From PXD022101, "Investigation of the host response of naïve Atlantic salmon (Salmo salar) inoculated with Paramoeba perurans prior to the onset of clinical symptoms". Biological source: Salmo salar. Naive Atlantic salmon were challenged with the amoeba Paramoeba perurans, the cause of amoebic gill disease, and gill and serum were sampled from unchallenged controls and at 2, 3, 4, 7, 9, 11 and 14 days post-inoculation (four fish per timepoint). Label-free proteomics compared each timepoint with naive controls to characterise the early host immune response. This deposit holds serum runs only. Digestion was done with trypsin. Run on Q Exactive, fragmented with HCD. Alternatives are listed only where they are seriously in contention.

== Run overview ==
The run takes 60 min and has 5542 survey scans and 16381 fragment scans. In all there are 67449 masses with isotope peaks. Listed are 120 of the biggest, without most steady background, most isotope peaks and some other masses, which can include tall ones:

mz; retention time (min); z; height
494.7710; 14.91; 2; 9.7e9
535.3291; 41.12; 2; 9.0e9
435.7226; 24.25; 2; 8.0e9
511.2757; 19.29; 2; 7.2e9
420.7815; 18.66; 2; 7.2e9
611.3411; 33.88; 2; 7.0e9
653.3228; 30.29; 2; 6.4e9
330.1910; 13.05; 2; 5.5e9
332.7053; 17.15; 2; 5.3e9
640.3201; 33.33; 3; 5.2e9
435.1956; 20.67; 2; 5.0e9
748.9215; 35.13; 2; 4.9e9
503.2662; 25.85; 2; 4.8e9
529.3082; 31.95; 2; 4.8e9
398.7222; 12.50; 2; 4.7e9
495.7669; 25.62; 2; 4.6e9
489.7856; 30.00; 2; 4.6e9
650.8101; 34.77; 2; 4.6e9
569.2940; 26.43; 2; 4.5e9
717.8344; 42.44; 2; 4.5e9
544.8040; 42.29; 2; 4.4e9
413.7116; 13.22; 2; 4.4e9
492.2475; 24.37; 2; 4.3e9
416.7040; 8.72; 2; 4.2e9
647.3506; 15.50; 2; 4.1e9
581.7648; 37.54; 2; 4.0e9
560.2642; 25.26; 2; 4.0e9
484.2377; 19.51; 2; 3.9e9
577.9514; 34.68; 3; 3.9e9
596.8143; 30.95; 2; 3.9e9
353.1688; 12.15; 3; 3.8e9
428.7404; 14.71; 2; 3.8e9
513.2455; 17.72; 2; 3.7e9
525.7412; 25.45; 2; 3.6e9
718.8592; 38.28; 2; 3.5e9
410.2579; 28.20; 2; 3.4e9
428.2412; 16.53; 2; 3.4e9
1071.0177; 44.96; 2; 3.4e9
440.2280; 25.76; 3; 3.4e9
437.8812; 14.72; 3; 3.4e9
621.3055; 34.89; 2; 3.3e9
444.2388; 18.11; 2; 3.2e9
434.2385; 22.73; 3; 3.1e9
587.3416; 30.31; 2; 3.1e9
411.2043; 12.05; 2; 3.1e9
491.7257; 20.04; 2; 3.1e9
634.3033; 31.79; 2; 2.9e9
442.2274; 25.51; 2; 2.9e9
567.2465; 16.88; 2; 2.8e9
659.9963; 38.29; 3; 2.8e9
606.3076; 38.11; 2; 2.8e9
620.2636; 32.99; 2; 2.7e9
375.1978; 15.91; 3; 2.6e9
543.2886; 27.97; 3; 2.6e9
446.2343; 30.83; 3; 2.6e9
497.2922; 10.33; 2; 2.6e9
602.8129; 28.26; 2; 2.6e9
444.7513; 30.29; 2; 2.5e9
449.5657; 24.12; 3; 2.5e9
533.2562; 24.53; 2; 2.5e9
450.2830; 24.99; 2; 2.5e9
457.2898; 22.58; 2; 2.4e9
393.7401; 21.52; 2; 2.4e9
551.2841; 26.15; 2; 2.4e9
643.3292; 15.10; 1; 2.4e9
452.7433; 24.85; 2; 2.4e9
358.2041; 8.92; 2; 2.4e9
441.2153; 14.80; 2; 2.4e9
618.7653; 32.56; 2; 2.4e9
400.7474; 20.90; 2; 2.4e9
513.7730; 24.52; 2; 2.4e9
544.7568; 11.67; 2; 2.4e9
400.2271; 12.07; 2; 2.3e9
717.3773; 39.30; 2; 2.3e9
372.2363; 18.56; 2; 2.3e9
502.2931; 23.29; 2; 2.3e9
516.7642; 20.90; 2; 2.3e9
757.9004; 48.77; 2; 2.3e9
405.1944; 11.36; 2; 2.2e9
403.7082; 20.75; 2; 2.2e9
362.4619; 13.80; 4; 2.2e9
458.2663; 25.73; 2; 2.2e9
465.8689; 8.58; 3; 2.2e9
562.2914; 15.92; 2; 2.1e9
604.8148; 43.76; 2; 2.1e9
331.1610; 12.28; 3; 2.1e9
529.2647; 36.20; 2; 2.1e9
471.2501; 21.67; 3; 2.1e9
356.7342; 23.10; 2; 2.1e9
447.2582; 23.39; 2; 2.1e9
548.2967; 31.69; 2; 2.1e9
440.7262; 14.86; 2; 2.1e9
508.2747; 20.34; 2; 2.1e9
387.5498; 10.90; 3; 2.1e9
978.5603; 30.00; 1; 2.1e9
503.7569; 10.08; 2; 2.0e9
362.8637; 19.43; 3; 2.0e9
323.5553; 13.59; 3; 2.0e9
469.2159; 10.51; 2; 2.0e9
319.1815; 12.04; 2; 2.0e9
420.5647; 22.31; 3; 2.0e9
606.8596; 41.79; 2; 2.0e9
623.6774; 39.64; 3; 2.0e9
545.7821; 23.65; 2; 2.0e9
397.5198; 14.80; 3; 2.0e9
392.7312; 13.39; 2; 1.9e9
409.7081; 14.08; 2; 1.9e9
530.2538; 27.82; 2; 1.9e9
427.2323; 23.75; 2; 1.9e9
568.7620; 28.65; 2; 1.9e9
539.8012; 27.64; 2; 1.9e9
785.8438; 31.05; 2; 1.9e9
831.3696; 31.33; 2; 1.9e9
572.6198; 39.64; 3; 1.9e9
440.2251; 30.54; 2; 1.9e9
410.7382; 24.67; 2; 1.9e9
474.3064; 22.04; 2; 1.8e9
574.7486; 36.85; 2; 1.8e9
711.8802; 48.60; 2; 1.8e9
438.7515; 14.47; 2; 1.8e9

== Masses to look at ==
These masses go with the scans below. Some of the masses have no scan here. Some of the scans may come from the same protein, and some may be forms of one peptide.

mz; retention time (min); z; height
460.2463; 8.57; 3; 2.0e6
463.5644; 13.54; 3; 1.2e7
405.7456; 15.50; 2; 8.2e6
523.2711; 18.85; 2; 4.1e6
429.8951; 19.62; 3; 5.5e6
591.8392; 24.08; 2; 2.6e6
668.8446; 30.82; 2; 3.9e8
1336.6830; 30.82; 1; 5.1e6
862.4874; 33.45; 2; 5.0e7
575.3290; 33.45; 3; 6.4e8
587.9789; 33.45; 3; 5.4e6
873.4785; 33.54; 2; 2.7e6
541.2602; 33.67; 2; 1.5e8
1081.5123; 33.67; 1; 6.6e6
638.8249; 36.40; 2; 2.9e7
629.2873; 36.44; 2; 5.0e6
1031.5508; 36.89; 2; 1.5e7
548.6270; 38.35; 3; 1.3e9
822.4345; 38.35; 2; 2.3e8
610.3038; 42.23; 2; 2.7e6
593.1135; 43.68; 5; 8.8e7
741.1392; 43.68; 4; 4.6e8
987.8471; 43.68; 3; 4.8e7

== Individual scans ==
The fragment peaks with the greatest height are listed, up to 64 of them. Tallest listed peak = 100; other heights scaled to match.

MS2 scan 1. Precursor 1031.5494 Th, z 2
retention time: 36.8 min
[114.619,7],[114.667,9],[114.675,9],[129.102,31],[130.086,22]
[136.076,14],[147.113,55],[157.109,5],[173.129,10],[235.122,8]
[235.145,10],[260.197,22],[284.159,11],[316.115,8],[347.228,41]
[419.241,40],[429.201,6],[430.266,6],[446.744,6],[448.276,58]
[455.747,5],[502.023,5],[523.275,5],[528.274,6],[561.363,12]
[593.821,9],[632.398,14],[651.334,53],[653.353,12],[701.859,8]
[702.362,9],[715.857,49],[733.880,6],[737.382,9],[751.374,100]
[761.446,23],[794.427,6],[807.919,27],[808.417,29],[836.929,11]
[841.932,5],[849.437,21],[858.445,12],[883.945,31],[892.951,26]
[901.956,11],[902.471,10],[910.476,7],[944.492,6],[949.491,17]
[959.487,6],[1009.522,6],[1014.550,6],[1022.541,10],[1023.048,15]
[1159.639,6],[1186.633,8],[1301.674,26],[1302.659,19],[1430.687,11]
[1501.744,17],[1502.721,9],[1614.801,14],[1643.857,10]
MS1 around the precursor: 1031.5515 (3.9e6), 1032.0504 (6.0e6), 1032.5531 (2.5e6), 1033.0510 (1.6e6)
Suggested sequence: YVRPHVGTYLDEAITSIK (confidence 0.99)
Protein: Apolipoprotein A-II (LOC106605687, A0A1S3RYP1)
Fragment matches: b13²⁺ 751.374, y4 448.276, y1 147.113, b11²⁺ 651.334, b12²⁺ 715.857, y3 347.228, b3 419.241, y1-H2O 129.102, b14²⁺ 13C 808.417, b14²⁺ 807.919, b11 1301.674, b16-H2O²⁺ 892.951, y7 761.446, y2 260.197, y1-NH3 130.086, b15-H2O²⁺ 849.437, b17-H2O²⁺ 949.491, b13 1501.744, p-NH3²⁺ 1023.048, imm(Y) 136.076, y6 632.398, y5 561.363, b15²⁺ 858.445, b5 653.353, b12 1430.687, b16²⁺ 901.956, a2 235.145, p-H2O²⁺ 1022.541, y15 1643.857, b10²⁺ 593.821, b10 1186.633, internal DEA 316.115, b8 910.476, y4-H2O 430.266, b9-H2O²⁺ 528.274, internal LDEA 429.201

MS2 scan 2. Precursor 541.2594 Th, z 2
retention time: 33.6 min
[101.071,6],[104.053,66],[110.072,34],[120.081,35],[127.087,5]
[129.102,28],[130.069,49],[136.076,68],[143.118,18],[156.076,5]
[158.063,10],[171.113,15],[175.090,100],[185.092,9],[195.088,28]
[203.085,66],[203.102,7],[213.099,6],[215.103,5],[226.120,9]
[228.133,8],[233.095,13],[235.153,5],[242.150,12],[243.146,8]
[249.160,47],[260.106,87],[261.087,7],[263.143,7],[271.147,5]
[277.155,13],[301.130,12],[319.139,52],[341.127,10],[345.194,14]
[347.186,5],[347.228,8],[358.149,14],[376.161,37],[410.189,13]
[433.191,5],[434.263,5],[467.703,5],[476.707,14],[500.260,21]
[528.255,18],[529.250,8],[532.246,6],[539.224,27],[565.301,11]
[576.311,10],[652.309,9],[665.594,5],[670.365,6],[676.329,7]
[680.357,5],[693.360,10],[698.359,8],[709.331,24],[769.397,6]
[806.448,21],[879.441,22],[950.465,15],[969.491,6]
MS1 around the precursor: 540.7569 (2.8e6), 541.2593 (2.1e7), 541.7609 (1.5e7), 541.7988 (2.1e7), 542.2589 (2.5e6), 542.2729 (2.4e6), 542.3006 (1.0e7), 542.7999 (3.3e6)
Suggested sequence: MAGLGLYGHY (confidence 0.99)
Protein: Apolipoprotein A-II (LOC106605687, A0A1S3RYP1)
Fragment matches: a2 175.090, b3 260.106, imm(Y) 136.076, imm(M) 104.053, b2 203.085, y2 319.139, internal LY-CO 249.160, y3 376.161, imm(H) 110.072, internal GH 195.088, y4 539.224, y6 709.331, y8 879.441, internal GL-CO 143.118, internal GL 171.113, y9 950.465, y3-H2O 358.149, internal LY 277.155, y2-H2O 301.130, internal AGL 242.150, y5 652.309, internal GLG 228.133

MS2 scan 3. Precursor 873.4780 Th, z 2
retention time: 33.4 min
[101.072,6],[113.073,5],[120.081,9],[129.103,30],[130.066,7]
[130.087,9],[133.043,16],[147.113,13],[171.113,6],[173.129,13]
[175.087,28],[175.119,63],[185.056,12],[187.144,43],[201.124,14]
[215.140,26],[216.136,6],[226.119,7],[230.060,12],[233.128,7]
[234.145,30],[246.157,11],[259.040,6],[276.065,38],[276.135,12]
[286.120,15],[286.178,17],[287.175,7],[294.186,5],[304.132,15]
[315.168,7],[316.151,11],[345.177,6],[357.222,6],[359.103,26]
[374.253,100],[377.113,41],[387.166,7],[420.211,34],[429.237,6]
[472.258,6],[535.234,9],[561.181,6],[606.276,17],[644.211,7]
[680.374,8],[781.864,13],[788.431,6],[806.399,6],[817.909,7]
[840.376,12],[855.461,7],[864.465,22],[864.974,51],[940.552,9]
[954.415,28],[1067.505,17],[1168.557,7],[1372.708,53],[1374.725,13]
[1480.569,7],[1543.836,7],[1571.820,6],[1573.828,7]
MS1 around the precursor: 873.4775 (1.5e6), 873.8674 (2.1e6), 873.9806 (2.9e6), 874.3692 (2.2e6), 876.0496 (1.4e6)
Suggested sequence: no peptide assigned

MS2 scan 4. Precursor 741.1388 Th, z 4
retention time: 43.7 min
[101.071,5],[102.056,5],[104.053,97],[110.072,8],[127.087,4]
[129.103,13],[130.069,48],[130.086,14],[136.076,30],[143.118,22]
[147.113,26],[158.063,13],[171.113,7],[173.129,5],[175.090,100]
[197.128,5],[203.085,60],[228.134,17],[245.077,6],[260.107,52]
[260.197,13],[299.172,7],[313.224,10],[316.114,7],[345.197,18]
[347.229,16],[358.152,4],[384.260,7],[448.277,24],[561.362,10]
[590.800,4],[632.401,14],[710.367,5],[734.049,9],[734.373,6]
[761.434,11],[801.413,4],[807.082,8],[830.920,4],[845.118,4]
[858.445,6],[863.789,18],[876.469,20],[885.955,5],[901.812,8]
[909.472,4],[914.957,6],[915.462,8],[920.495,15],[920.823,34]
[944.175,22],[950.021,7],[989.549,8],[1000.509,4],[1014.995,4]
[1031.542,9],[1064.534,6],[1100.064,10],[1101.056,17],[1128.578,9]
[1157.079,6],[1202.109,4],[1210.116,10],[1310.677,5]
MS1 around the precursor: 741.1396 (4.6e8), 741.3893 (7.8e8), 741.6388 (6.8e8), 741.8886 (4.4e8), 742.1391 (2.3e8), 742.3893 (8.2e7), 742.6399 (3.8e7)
Relative to scan 1, this peptide measures about 899.44 Da heavier. Shared peaks include scan 1's y1, y2, y3, y4, y5, y6 and y7. Shifted by that mass, divided by the ion's charge: scan 1's b11²⁺ to 1101.056 (b20²⁺ here).
Suggested sequence: MAGLGLYGHYVRPHVGTYLDEAITSIK (confidence 0.99)
Protein: Apolipoprotein A-II (LOC106605687, A0A1S3RYP1)
Fragment matches: a2 175.090, imm(M) 104.053, b2 203.085, b3 260.107, y25³⁺ 13C 920.823, imm(Y) 136.076, y1 147.113, y4 448.277, internal GL-CO 143.118, y26³⁺ 944.175, y8 876.469, y23³⁺ 863.789, internal GLG 228.134, b20²⁺ 1101.056, y3 347.229, y25³⁺ 920.495, y1-NH3 130.086, y6 632.401, y1-H2O 129.103, y2 260.197, y7 761.434, y5 561.362, y21²⁺ 1210.116, y19²⁺ 1100.064, y20²⁺ 1128.578, y18²⁺ 1031.542, imm(H) 110.072, y21³⁺ 807.082, y9 989.549, internal AGLG 299.172, y17²⁺ 950.021, internal GL 171.113, internal DEA 316.114, y8-H2O 858.445, internal DE 245.077, b21-NH3²⁺ 1157.079, b20³⁺ 734.373, y12 1310.677, imm(E) 102.056, internal YGH 358.152

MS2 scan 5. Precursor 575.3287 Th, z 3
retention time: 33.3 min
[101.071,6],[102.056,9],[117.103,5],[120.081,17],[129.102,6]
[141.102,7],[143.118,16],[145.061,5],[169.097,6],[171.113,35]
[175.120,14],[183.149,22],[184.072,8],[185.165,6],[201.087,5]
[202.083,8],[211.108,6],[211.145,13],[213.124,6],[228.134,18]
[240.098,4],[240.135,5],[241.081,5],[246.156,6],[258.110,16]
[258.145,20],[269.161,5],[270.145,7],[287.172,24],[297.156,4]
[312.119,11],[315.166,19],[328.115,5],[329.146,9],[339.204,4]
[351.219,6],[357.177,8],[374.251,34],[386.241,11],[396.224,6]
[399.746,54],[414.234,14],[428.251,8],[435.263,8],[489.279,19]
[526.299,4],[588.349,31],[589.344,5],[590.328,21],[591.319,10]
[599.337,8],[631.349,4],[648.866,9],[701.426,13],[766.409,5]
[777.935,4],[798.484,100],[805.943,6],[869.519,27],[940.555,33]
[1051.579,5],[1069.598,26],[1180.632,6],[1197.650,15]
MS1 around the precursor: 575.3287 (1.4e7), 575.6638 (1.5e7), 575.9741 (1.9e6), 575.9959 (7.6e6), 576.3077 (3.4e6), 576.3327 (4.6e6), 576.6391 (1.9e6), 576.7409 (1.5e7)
Suggested sequence: IGSGLVQEAAPLVDKAR (confidence 0.99)
Protein: Apolipoprotein A-II (LOC106605687, A0A1S3RYP1)
Fragment matches: y7 798.484, y7²⁺ 399.746, b2 171.113, y3 374.251, y9 940.555, y5 588.349, y8 869.519, y10 1069.598, a4 287.172, internal PL-CO 183.149, y11-H2O²⁺ 590.328, b3 258.145, b4 315.166, y4 489.279, internal VQ 228.134, internal QE 258.110, a2 143.118, y11 1197.650, y1 175.120, internal VDKA 414.234, y6 701.426, internal PL 211.145, internal QEA 329.146, imm(E) 102.056, y12²⁺ 648.866, internal GSG 202.083, internal VQE 357.177, y11²⁺ 599.337, internal GSG-H2O 184.072, b5 428.251, y8²⁺ 435.263, internal AP-CO 141.102, y16²⁺ 805.943, imm(Q) 101.071, y2 246.156, y6²⁺ 351.219, internal AP 169.097, y11-NH3 1180.632, internal GS 145.061, b8-H2O 766.409, internal EA 201.087, y10-H2O 1051.579, b3-H2O 240.135, internal QE-H2O 240.098, b4-H2O 297.156, y10-H2O²⁺ 526.299

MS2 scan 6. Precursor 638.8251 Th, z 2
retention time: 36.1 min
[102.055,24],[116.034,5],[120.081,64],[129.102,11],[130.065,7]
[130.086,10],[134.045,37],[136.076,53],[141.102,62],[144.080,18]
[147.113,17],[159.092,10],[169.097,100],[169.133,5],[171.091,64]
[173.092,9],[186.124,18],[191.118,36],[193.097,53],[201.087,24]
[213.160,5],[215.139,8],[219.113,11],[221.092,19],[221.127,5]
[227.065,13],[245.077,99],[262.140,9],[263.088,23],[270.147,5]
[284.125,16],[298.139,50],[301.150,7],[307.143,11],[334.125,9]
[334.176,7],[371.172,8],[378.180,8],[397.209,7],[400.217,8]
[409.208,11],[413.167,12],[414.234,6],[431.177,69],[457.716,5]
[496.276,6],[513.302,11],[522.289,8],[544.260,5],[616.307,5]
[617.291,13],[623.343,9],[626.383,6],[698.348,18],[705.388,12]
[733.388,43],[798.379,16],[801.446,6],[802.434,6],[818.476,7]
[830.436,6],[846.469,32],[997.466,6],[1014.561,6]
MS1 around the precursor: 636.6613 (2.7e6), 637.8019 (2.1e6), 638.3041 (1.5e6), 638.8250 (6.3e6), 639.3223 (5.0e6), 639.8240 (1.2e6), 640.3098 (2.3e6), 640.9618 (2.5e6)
Suggested sequence: GYLDK(+57.02)VLPAED (confidence 0.70)
Protein: Apolipoprotein A-II (LOC106605687, A0A1S3RYP1), if the peptide is right
Fragment matches: y2-H2O 245.077, y4 431.177, imm(Y) 136.076, a2 193.097, internal PAE 298.139, b6 733.388, y1 134.045, b7 846.469, imm(E) 102.055, y2 263.088, b2 221.092, b5-NH3 617.291, y4-H2O 413.167, internal LDK(+57.02)V 513.302, y3 334.125, internal DK(+57.02)V 400.217, b3 334.176, a7 818.476, b9 1014.561, internal LDK(+57.02) 414.234, y5 544.260, b5-H2O 616.307, y1-H2O 116.034

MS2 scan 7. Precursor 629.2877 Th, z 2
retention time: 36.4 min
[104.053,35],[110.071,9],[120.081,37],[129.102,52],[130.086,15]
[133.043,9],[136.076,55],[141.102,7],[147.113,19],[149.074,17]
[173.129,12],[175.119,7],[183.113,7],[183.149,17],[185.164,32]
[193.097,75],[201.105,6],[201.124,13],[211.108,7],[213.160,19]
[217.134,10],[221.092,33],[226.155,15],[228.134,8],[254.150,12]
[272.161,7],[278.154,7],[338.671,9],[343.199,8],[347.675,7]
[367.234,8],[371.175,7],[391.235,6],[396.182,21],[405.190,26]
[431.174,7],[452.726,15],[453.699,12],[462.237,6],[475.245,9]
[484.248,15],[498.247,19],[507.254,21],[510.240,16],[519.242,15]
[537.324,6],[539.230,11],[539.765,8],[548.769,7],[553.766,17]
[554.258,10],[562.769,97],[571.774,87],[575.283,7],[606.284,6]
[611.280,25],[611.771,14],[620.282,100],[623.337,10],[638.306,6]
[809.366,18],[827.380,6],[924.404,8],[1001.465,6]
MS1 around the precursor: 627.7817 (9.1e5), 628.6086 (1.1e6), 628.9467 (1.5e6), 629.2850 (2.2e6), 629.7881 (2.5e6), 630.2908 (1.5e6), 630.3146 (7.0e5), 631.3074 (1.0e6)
Suggested sequence: no confident match

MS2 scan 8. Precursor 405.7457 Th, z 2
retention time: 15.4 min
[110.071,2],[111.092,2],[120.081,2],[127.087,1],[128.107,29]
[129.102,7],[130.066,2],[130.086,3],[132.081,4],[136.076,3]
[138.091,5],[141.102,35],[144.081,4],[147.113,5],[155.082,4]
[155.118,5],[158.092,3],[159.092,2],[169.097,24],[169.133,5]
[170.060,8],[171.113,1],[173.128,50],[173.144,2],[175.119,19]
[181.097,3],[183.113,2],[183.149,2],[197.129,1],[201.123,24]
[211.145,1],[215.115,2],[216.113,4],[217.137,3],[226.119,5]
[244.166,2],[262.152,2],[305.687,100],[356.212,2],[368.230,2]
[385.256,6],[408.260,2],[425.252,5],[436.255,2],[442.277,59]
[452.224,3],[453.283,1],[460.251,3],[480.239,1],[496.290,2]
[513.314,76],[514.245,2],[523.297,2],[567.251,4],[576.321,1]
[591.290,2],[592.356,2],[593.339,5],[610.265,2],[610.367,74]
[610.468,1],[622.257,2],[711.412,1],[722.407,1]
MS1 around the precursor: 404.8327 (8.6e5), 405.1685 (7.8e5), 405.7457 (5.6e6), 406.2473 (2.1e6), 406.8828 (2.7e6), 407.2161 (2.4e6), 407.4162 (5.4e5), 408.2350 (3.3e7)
Suggested sequence: VTPAGPLR (confidence 0.99)
Protein: Basement membrane-specific heparan sulfate proteoglycan core protein (LOC106592278, A0ABM3CJF6)
Fragment matches: y6²⁺ 305.687, y5 513.314, y6 610.367, y4 442.277, a2 173.128, internal PA-CO 141.102, internal PA 169.097, b2 201.123, y1 175.119, y3 385.256, y4-NH3 425.252, internal PAG 226.119, y6-NH3 593.339, internal GP 155.082, y1-NH3 158.092, y3-NH3 368.230, y7²⁺ 356.212, y5-NH3 496.290, internal PAGPL 436.255, internal PL-CO 183.149, b2-H2O 183.113, internal PL 211.145, y7 711.412, internal GP-CO 127.087

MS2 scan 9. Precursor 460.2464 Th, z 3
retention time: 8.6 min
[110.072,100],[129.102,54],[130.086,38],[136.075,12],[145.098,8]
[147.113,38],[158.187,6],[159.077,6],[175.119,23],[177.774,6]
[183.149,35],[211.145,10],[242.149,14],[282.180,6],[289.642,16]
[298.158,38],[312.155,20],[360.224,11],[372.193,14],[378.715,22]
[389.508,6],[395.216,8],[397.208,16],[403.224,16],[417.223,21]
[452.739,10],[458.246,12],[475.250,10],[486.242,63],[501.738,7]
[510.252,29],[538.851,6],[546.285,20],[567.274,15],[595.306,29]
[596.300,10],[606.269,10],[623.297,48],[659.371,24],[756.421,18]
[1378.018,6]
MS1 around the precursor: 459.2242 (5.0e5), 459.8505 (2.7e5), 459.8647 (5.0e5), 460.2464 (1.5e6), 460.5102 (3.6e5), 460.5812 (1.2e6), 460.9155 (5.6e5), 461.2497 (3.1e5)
Suggested sequence: RTNNHPLADNVK (confidence 0.99)
Protein: Basement membrane-specific heparan sulfate proteoglycan core protein (LOC106592278, A0ABM3CJF6)
Fragment matches: imm(H) 110.072, b4 486.242, y1-H2O 129.102, b5 623.297, y1 147.113, y1-NH3 130.086, internal PL-CO 183.149, b9²⁺ 510.252, a5 595.306, y6 659.371, y7²⁺ 378.715, b7²⁺ 417.223, y5 546.285, b5²⁺ 312.155, y7 756.421, internal PLAD 397.208, b10²⁺ 567.274, b3 372.193, a4 458.246, y3 360.224, y4 475.250, internal PL 211.145, b5-NH3 606.269, b8²⁺ 452.739, b9-NH3²⁺ 501.738, internal PLA 282.180

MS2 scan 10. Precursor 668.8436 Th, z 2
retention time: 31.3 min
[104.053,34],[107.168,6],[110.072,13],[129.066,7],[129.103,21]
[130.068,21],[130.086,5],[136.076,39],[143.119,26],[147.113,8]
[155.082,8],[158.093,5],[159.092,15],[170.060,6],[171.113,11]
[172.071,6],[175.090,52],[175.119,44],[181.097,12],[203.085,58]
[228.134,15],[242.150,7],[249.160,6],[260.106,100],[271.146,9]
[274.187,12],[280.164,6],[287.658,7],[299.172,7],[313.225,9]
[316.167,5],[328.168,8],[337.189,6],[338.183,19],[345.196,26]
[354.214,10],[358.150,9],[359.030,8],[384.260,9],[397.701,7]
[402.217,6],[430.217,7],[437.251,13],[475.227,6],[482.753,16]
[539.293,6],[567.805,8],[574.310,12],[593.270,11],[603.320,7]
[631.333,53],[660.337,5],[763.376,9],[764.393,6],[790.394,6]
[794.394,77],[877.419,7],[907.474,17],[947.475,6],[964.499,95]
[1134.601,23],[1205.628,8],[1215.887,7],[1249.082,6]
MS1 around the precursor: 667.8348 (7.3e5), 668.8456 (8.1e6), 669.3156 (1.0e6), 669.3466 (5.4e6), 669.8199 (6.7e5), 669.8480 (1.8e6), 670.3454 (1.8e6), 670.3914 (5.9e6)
Against scan 2, the neutral mass is about 255.17 Da heavier. Recurring here: that scan's b2 and b3. Moved by the same mass: scan 2's y2 to 574.310 (y4 here), y3 to 631.333 (y5 here), y4 to 794.394 (y6 here), y5 to 907.474 (y7 here), y6 to 964.499 (y8 here).
Suggested sequence: MAGLGLYGHYVR (confidence 0.99)
Protein: Apolipoprotein A-II (LOC106605687, A0A1S3RYP1)
Fragment matches: b3 260.106, y8 964.499, y6 794.394, b2 203.085, y5 631.333, a2 175.090, y1 175.119, imm(Y) 136.076, imm(M) 104.053, internal GL-CO 143.119, y10 1134.601, y7 907.474, y8²⁺ 482.753, internal GLG 228.134, imm(H) 110.072, y3 437.251, y4 574.310, y2 274.187, internal GL 171.113, b8 763.376, internal YGH 358.150, y11 1205.628, y10²⁺ 567.805, y11²⁺ 603.320, internal AG 129.066, internal AGLG 299.172, internal AGL 242.150, b5 430.217, y6²⁺ 397.701, a5 402.217, y9²⁺ 539.293, y8-NH3 947.475, p-NH3²⁺ 660.337, y1-NH3 158.093

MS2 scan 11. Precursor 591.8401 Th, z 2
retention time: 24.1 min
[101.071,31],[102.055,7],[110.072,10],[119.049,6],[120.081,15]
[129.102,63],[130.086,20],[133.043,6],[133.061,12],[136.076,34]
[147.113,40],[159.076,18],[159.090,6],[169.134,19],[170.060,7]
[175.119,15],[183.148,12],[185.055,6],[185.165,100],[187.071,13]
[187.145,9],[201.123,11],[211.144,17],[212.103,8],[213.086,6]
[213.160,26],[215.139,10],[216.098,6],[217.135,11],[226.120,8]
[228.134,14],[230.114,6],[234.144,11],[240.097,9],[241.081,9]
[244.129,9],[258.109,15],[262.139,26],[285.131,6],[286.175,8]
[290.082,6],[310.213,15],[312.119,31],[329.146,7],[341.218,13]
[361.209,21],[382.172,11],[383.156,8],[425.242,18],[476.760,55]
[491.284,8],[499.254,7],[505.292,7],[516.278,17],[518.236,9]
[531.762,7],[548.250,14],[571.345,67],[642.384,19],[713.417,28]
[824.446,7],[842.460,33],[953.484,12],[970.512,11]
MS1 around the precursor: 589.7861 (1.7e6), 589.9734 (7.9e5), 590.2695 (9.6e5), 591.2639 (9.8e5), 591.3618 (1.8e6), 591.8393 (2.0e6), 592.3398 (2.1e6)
Suggested sequence: LVQEAAPLVDK (confidence 0.99)
Protein: Apolipoprotein A-II (LOC106605687, A0A1S3RYP1)
Fragment matches: a2 185.165, y5 571.345, y1-H2O 129.102, y9-H2O²⁺ 476.760, y1 147.113, y8 842.460, imm(Q) 101.071, y7 713.417, y2 262.139, b2 213.160, y3 361.209, y1-NH3 130.086, y6 642.384, internal PL 211.144, internal PLV 310.213, internal QE 258.109, internal VQ 228.134, b3 341.218, internal PL-CO 183.148, y9-NH3 953.484, y9 970.512, internal QE-H2O 240.097, y2-H2O 244.129, y5²⁺ 286.175, internal QEA 329.146, imm(E) 102.055, y8-H2O 824.446, internal QE-CO 230.114

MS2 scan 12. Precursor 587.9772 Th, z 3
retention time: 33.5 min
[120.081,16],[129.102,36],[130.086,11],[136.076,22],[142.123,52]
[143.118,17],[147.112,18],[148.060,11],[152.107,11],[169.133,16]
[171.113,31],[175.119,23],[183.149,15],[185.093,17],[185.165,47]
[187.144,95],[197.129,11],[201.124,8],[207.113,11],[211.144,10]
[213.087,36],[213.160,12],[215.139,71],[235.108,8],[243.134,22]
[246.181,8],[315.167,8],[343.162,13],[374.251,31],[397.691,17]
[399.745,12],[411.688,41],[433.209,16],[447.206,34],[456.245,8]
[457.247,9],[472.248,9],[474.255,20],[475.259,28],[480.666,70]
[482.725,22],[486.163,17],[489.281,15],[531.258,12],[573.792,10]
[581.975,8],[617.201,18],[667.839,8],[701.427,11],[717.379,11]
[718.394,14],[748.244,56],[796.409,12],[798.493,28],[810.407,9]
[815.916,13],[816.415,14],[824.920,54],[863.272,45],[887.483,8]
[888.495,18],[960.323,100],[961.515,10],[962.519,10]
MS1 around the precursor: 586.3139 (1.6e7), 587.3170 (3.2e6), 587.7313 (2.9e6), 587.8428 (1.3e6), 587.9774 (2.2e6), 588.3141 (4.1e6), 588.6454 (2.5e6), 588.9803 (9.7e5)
Against scan 5, this peptide measures about 37.95 Da heavier. Recurring here: scan 5's b2, b4, y1, y3, y4, y6 and y7²⁺. Moved by the same mass, divided by the ion's charge: scan 5's y12²⁺ to 667.839, y16²⁺ to 824.920.
Suggested sequence: IGSGLVQEAAPLVDKAR + a calcium ion in place of two protons (+37.947 Da) (site open) (confidence 0.90)
Protein: Apolipoprotein A-II (LOC106605687, A0A1S3RYP1)
Fragment matches: y16²⁺ 824.920, y3 374.251, b2 171.113, y1 175.119, a2 143.118, y4 489.281, y16-H2O²⁺ 13C 816.415, y16-H2O²⁺ 815.916, y15²⁺ 796.409, y7²⁺ 399.745, y6 701.427, y4-NH3 472.248, y12²⁺ 667.839, b4 315.167, p-H2O³⁺ 581.975

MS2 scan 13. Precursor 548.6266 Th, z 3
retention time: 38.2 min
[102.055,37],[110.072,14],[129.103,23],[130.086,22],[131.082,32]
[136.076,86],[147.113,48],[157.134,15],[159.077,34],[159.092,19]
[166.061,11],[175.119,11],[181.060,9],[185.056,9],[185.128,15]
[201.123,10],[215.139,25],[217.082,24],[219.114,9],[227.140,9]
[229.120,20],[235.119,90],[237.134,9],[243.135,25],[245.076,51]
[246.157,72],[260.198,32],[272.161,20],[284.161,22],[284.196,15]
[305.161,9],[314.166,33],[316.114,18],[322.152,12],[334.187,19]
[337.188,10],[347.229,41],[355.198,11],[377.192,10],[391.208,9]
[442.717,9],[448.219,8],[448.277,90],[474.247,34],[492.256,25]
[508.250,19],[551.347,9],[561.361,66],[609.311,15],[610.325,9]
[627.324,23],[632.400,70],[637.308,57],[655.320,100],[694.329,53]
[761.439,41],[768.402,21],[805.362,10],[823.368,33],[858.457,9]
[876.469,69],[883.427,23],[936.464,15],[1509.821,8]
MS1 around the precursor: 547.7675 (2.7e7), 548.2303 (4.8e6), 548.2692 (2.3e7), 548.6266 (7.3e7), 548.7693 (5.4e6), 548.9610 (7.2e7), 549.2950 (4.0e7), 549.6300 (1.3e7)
Relative to scan 1, the neutral mass is about 418.23 Da lighter. Shared peaks include that scan's y1, y2, y3, y4, y5, y6 and y7. Shifted by that mass: scan 1's b8 to 492.256 (b5 here), b10 to 768.402 (b7 here), b11 to 883.427 (b8 here).
Suggested sequence: PHVGTYLDEAITSIK (confidence 0.99)
Protein: Apolipoprotein A-II (LOC106605687, A0A1S3RYP1)
Fragment matches: b6 655.320, y4 448.277, b2 235.119, imm(Y) 136.076, y6 632.400, y8 876.469, y5 561.361, b6-H2O 637.308, internal DE 245.076, y1 147.113, y3 347.229, y7 761.439, imm(E) 102.055, internal GT 159.077, b5-H2O 474.247, internal GT-CO 131.082, y2 260.198, internal IT 215.139, b5 492.256, internal DE-CO 217.082, y1-H2O 129.103, a6 627.324, b8 883.427, y1-NH3 130.086, b7 768.402, internal LD 229.120, b3 334.187, internal DEA 316.114, internal AI 185.128, internal AI-CO 157.134, imm(H) 110.072, internal SI 201.123, b4 391.208, internal HV 237.134, y8-H2O 858.457

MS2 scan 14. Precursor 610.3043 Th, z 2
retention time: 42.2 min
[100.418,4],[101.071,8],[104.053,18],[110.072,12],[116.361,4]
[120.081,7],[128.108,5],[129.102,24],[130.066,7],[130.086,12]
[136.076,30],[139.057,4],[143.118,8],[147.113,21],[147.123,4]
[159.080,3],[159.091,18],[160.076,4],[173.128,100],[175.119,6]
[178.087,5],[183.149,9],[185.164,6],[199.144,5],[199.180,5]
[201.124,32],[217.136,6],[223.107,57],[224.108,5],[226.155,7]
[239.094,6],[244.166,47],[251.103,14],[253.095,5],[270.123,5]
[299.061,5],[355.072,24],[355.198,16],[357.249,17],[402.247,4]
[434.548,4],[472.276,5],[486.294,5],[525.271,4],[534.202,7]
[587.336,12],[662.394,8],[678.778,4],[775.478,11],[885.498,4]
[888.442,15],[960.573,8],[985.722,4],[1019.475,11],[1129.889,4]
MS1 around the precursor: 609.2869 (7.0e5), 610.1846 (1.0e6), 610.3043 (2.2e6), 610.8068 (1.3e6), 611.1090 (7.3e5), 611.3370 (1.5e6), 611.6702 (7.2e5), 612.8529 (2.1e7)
Suggested sequence: SLMDWTIEPK (confidence 0.99)
Protein: FXYD domain-containing ion transport regulator (fxyd5a, B0S4R9)
Fragment matches: a2 173.128, y2 244.166, b2 201.124, y1-H2O 129.102, y1 147.113, imm(W) 159.091, imm(M) 104.053, y3-H2O 355.198, y7 888.442, y1-NH3 130.086, y5 587.336, y8 1019.475, internal MDWT 534.202, y2-H2O 226.155, y4 486.294

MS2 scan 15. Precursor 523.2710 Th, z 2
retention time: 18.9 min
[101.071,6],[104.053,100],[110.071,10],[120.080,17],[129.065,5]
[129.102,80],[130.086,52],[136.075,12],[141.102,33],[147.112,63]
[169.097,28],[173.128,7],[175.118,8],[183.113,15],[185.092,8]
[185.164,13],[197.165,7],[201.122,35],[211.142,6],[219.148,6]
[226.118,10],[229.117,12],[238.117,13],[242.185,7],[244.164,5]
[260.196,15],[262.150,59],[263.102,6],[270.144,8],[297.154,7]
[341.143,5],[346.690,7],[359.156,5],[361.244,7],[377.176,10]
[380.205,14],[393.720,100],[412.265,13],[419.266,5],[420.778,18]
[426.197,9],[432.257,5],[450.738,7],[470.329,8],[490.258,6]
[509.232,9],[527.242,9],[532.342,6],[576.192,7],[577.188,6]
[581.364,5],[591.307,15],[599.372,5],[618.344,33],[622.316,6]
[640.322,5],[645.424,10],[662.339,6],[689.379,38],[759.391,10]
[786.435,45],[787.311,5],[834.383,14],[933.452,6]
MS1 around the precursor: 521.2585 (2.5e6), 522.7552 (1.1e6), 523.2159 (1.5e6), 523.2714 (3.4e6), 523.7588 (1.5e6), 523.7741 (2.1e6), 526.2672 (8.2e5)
Suggested sequence: AGMPAGAETIK (confidence 0.95)
Protein: Basement membrane-specific heparan sulfate proteoglycan core protein (LOC106592278, A0ABM3CJF6)
Fragment matches: imm(M) 104.053, y8²⁺ 393.720, y1-H2O 129.102, y1 147.112, y1-NH3 130.086, y8 786.435, y7 689.379, internal PA-CO 141.102, y6 618.344, internal PA 169.097, y2 260.196, internal PAG 226.118, internal PAGAE 426.197, internal PAGAET 527.242, internal PAGA 297.154, y3 361.244, y2-H2O 242.185, a2 101.071, internal GAET 359.156, b2 129.065

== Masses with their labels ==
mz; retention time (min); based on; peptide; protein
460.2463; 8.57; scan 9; RTNNHPLADNVK; Basement membrane-specific heparan sulfate proteoglycan core protein (A0ABM3CJF6)
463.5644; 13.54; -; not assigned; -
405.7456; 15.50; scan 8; VTPAGPLR; Basement membrane-specific heparan sulfate proteoglycan core protein (A0ABM3CJF6)
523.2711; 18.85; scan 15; AGMPAGAETIK; Basement membrane-specific heparan sulfate proteoglycan core protein (A0ABM3CJF6)
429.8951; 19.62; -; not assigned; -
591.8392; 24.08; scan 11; LVQEAAPLVDK; Apolipoprotein A-II (A0A1S3RYP1)
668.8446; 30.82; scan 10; MAGLGLYGHYVR; Apolipoprotein A-II (A0A1S3RYP1)
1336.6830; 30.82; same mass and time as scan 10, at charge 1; MAGLGLYGHYVR; Apolipoprotein A-II (A0A1S3RYP1)
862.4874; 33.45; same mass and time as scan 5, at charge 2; IGSGLVQEAAPLVDKAR; Apolipoprotein A-II (A0A1S3RYP1)
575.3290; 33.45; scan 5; IGSGLVQEAAPLVDKAR; Apolipoprotein A-II (A0A1S3RYP1)
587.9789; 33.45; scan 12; IGSGLVQEAAPLVDKAR with a calcium ion in place of two protons (+37.947 Da); the site is not settled; Apolipoprotein A-II (A0A1S3RYP1)
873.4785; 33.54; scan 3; not assigned; -
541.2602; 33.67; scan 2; MAGLGLYGHY; Apolipoprotein A-II (A0A1S3RYP1)
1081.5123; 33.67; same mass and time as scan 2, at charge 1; MAGLGLYGHY; Apolipoprotein A-II (A0A1S3RYP1)
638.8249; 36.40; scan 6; GYLDK(+57.02)VLPAED (uncertain); Apolipoprotein A-II (A0A1S3RYP1), if the peptide is right
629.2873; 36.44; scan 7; not assigned; -
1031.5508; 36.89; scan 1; YVRPHVGTYLDEAITSIK; Apolipoprotein A-II (A0A1S3RYP1)
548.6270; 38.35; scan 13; PHVGTYLDEAITSIK; Apolipoprotein A-II (A0A1S3RYP1)
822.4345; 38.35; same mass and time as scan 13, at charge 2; PHVGTYLDEAITSIK; Apolipoprotein A-II (A0A1S3RYP1)
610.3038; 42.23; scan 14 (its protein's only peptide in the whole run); SLMDWTIEPK; fxyd5a (rests on one peptide)
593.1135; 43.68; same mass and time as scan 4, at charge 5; MAGLGLYGHYVRPHVGTYLDEAITSIK; Apolipoprotein A-II (A0A1S3RYP1)
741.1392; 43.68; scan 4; MAGLGLYGHYVRPHVGTYLDEAITSIK; Apolipoprotein A-II (A0A1S3RYP1)
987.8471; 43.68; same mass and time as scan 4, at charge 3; MAGLGLYGHYVRPHVGTYLDEAITSIK; Apolipoprotein A-II (A0A1S3RYP1)

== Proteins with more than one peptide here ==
- Scans 1, 2, 4, 5, 10, 11, 12 and 13: 7 peptides of Apolipoprotein A-II (LOC106605687, A0A1S3RYP1). These scans cover residues 131-174 of its 185 residues. Scan 6 may belong here too.
- Scans 8, 9 and 15: 3 peptides of Basement membrane-specific heparan sulfate proteoglycan core protein (LOC106592278, A0ABM3CJF6). These scans cover residues 58-69, 117-124 and 336-346 of its 384 residues.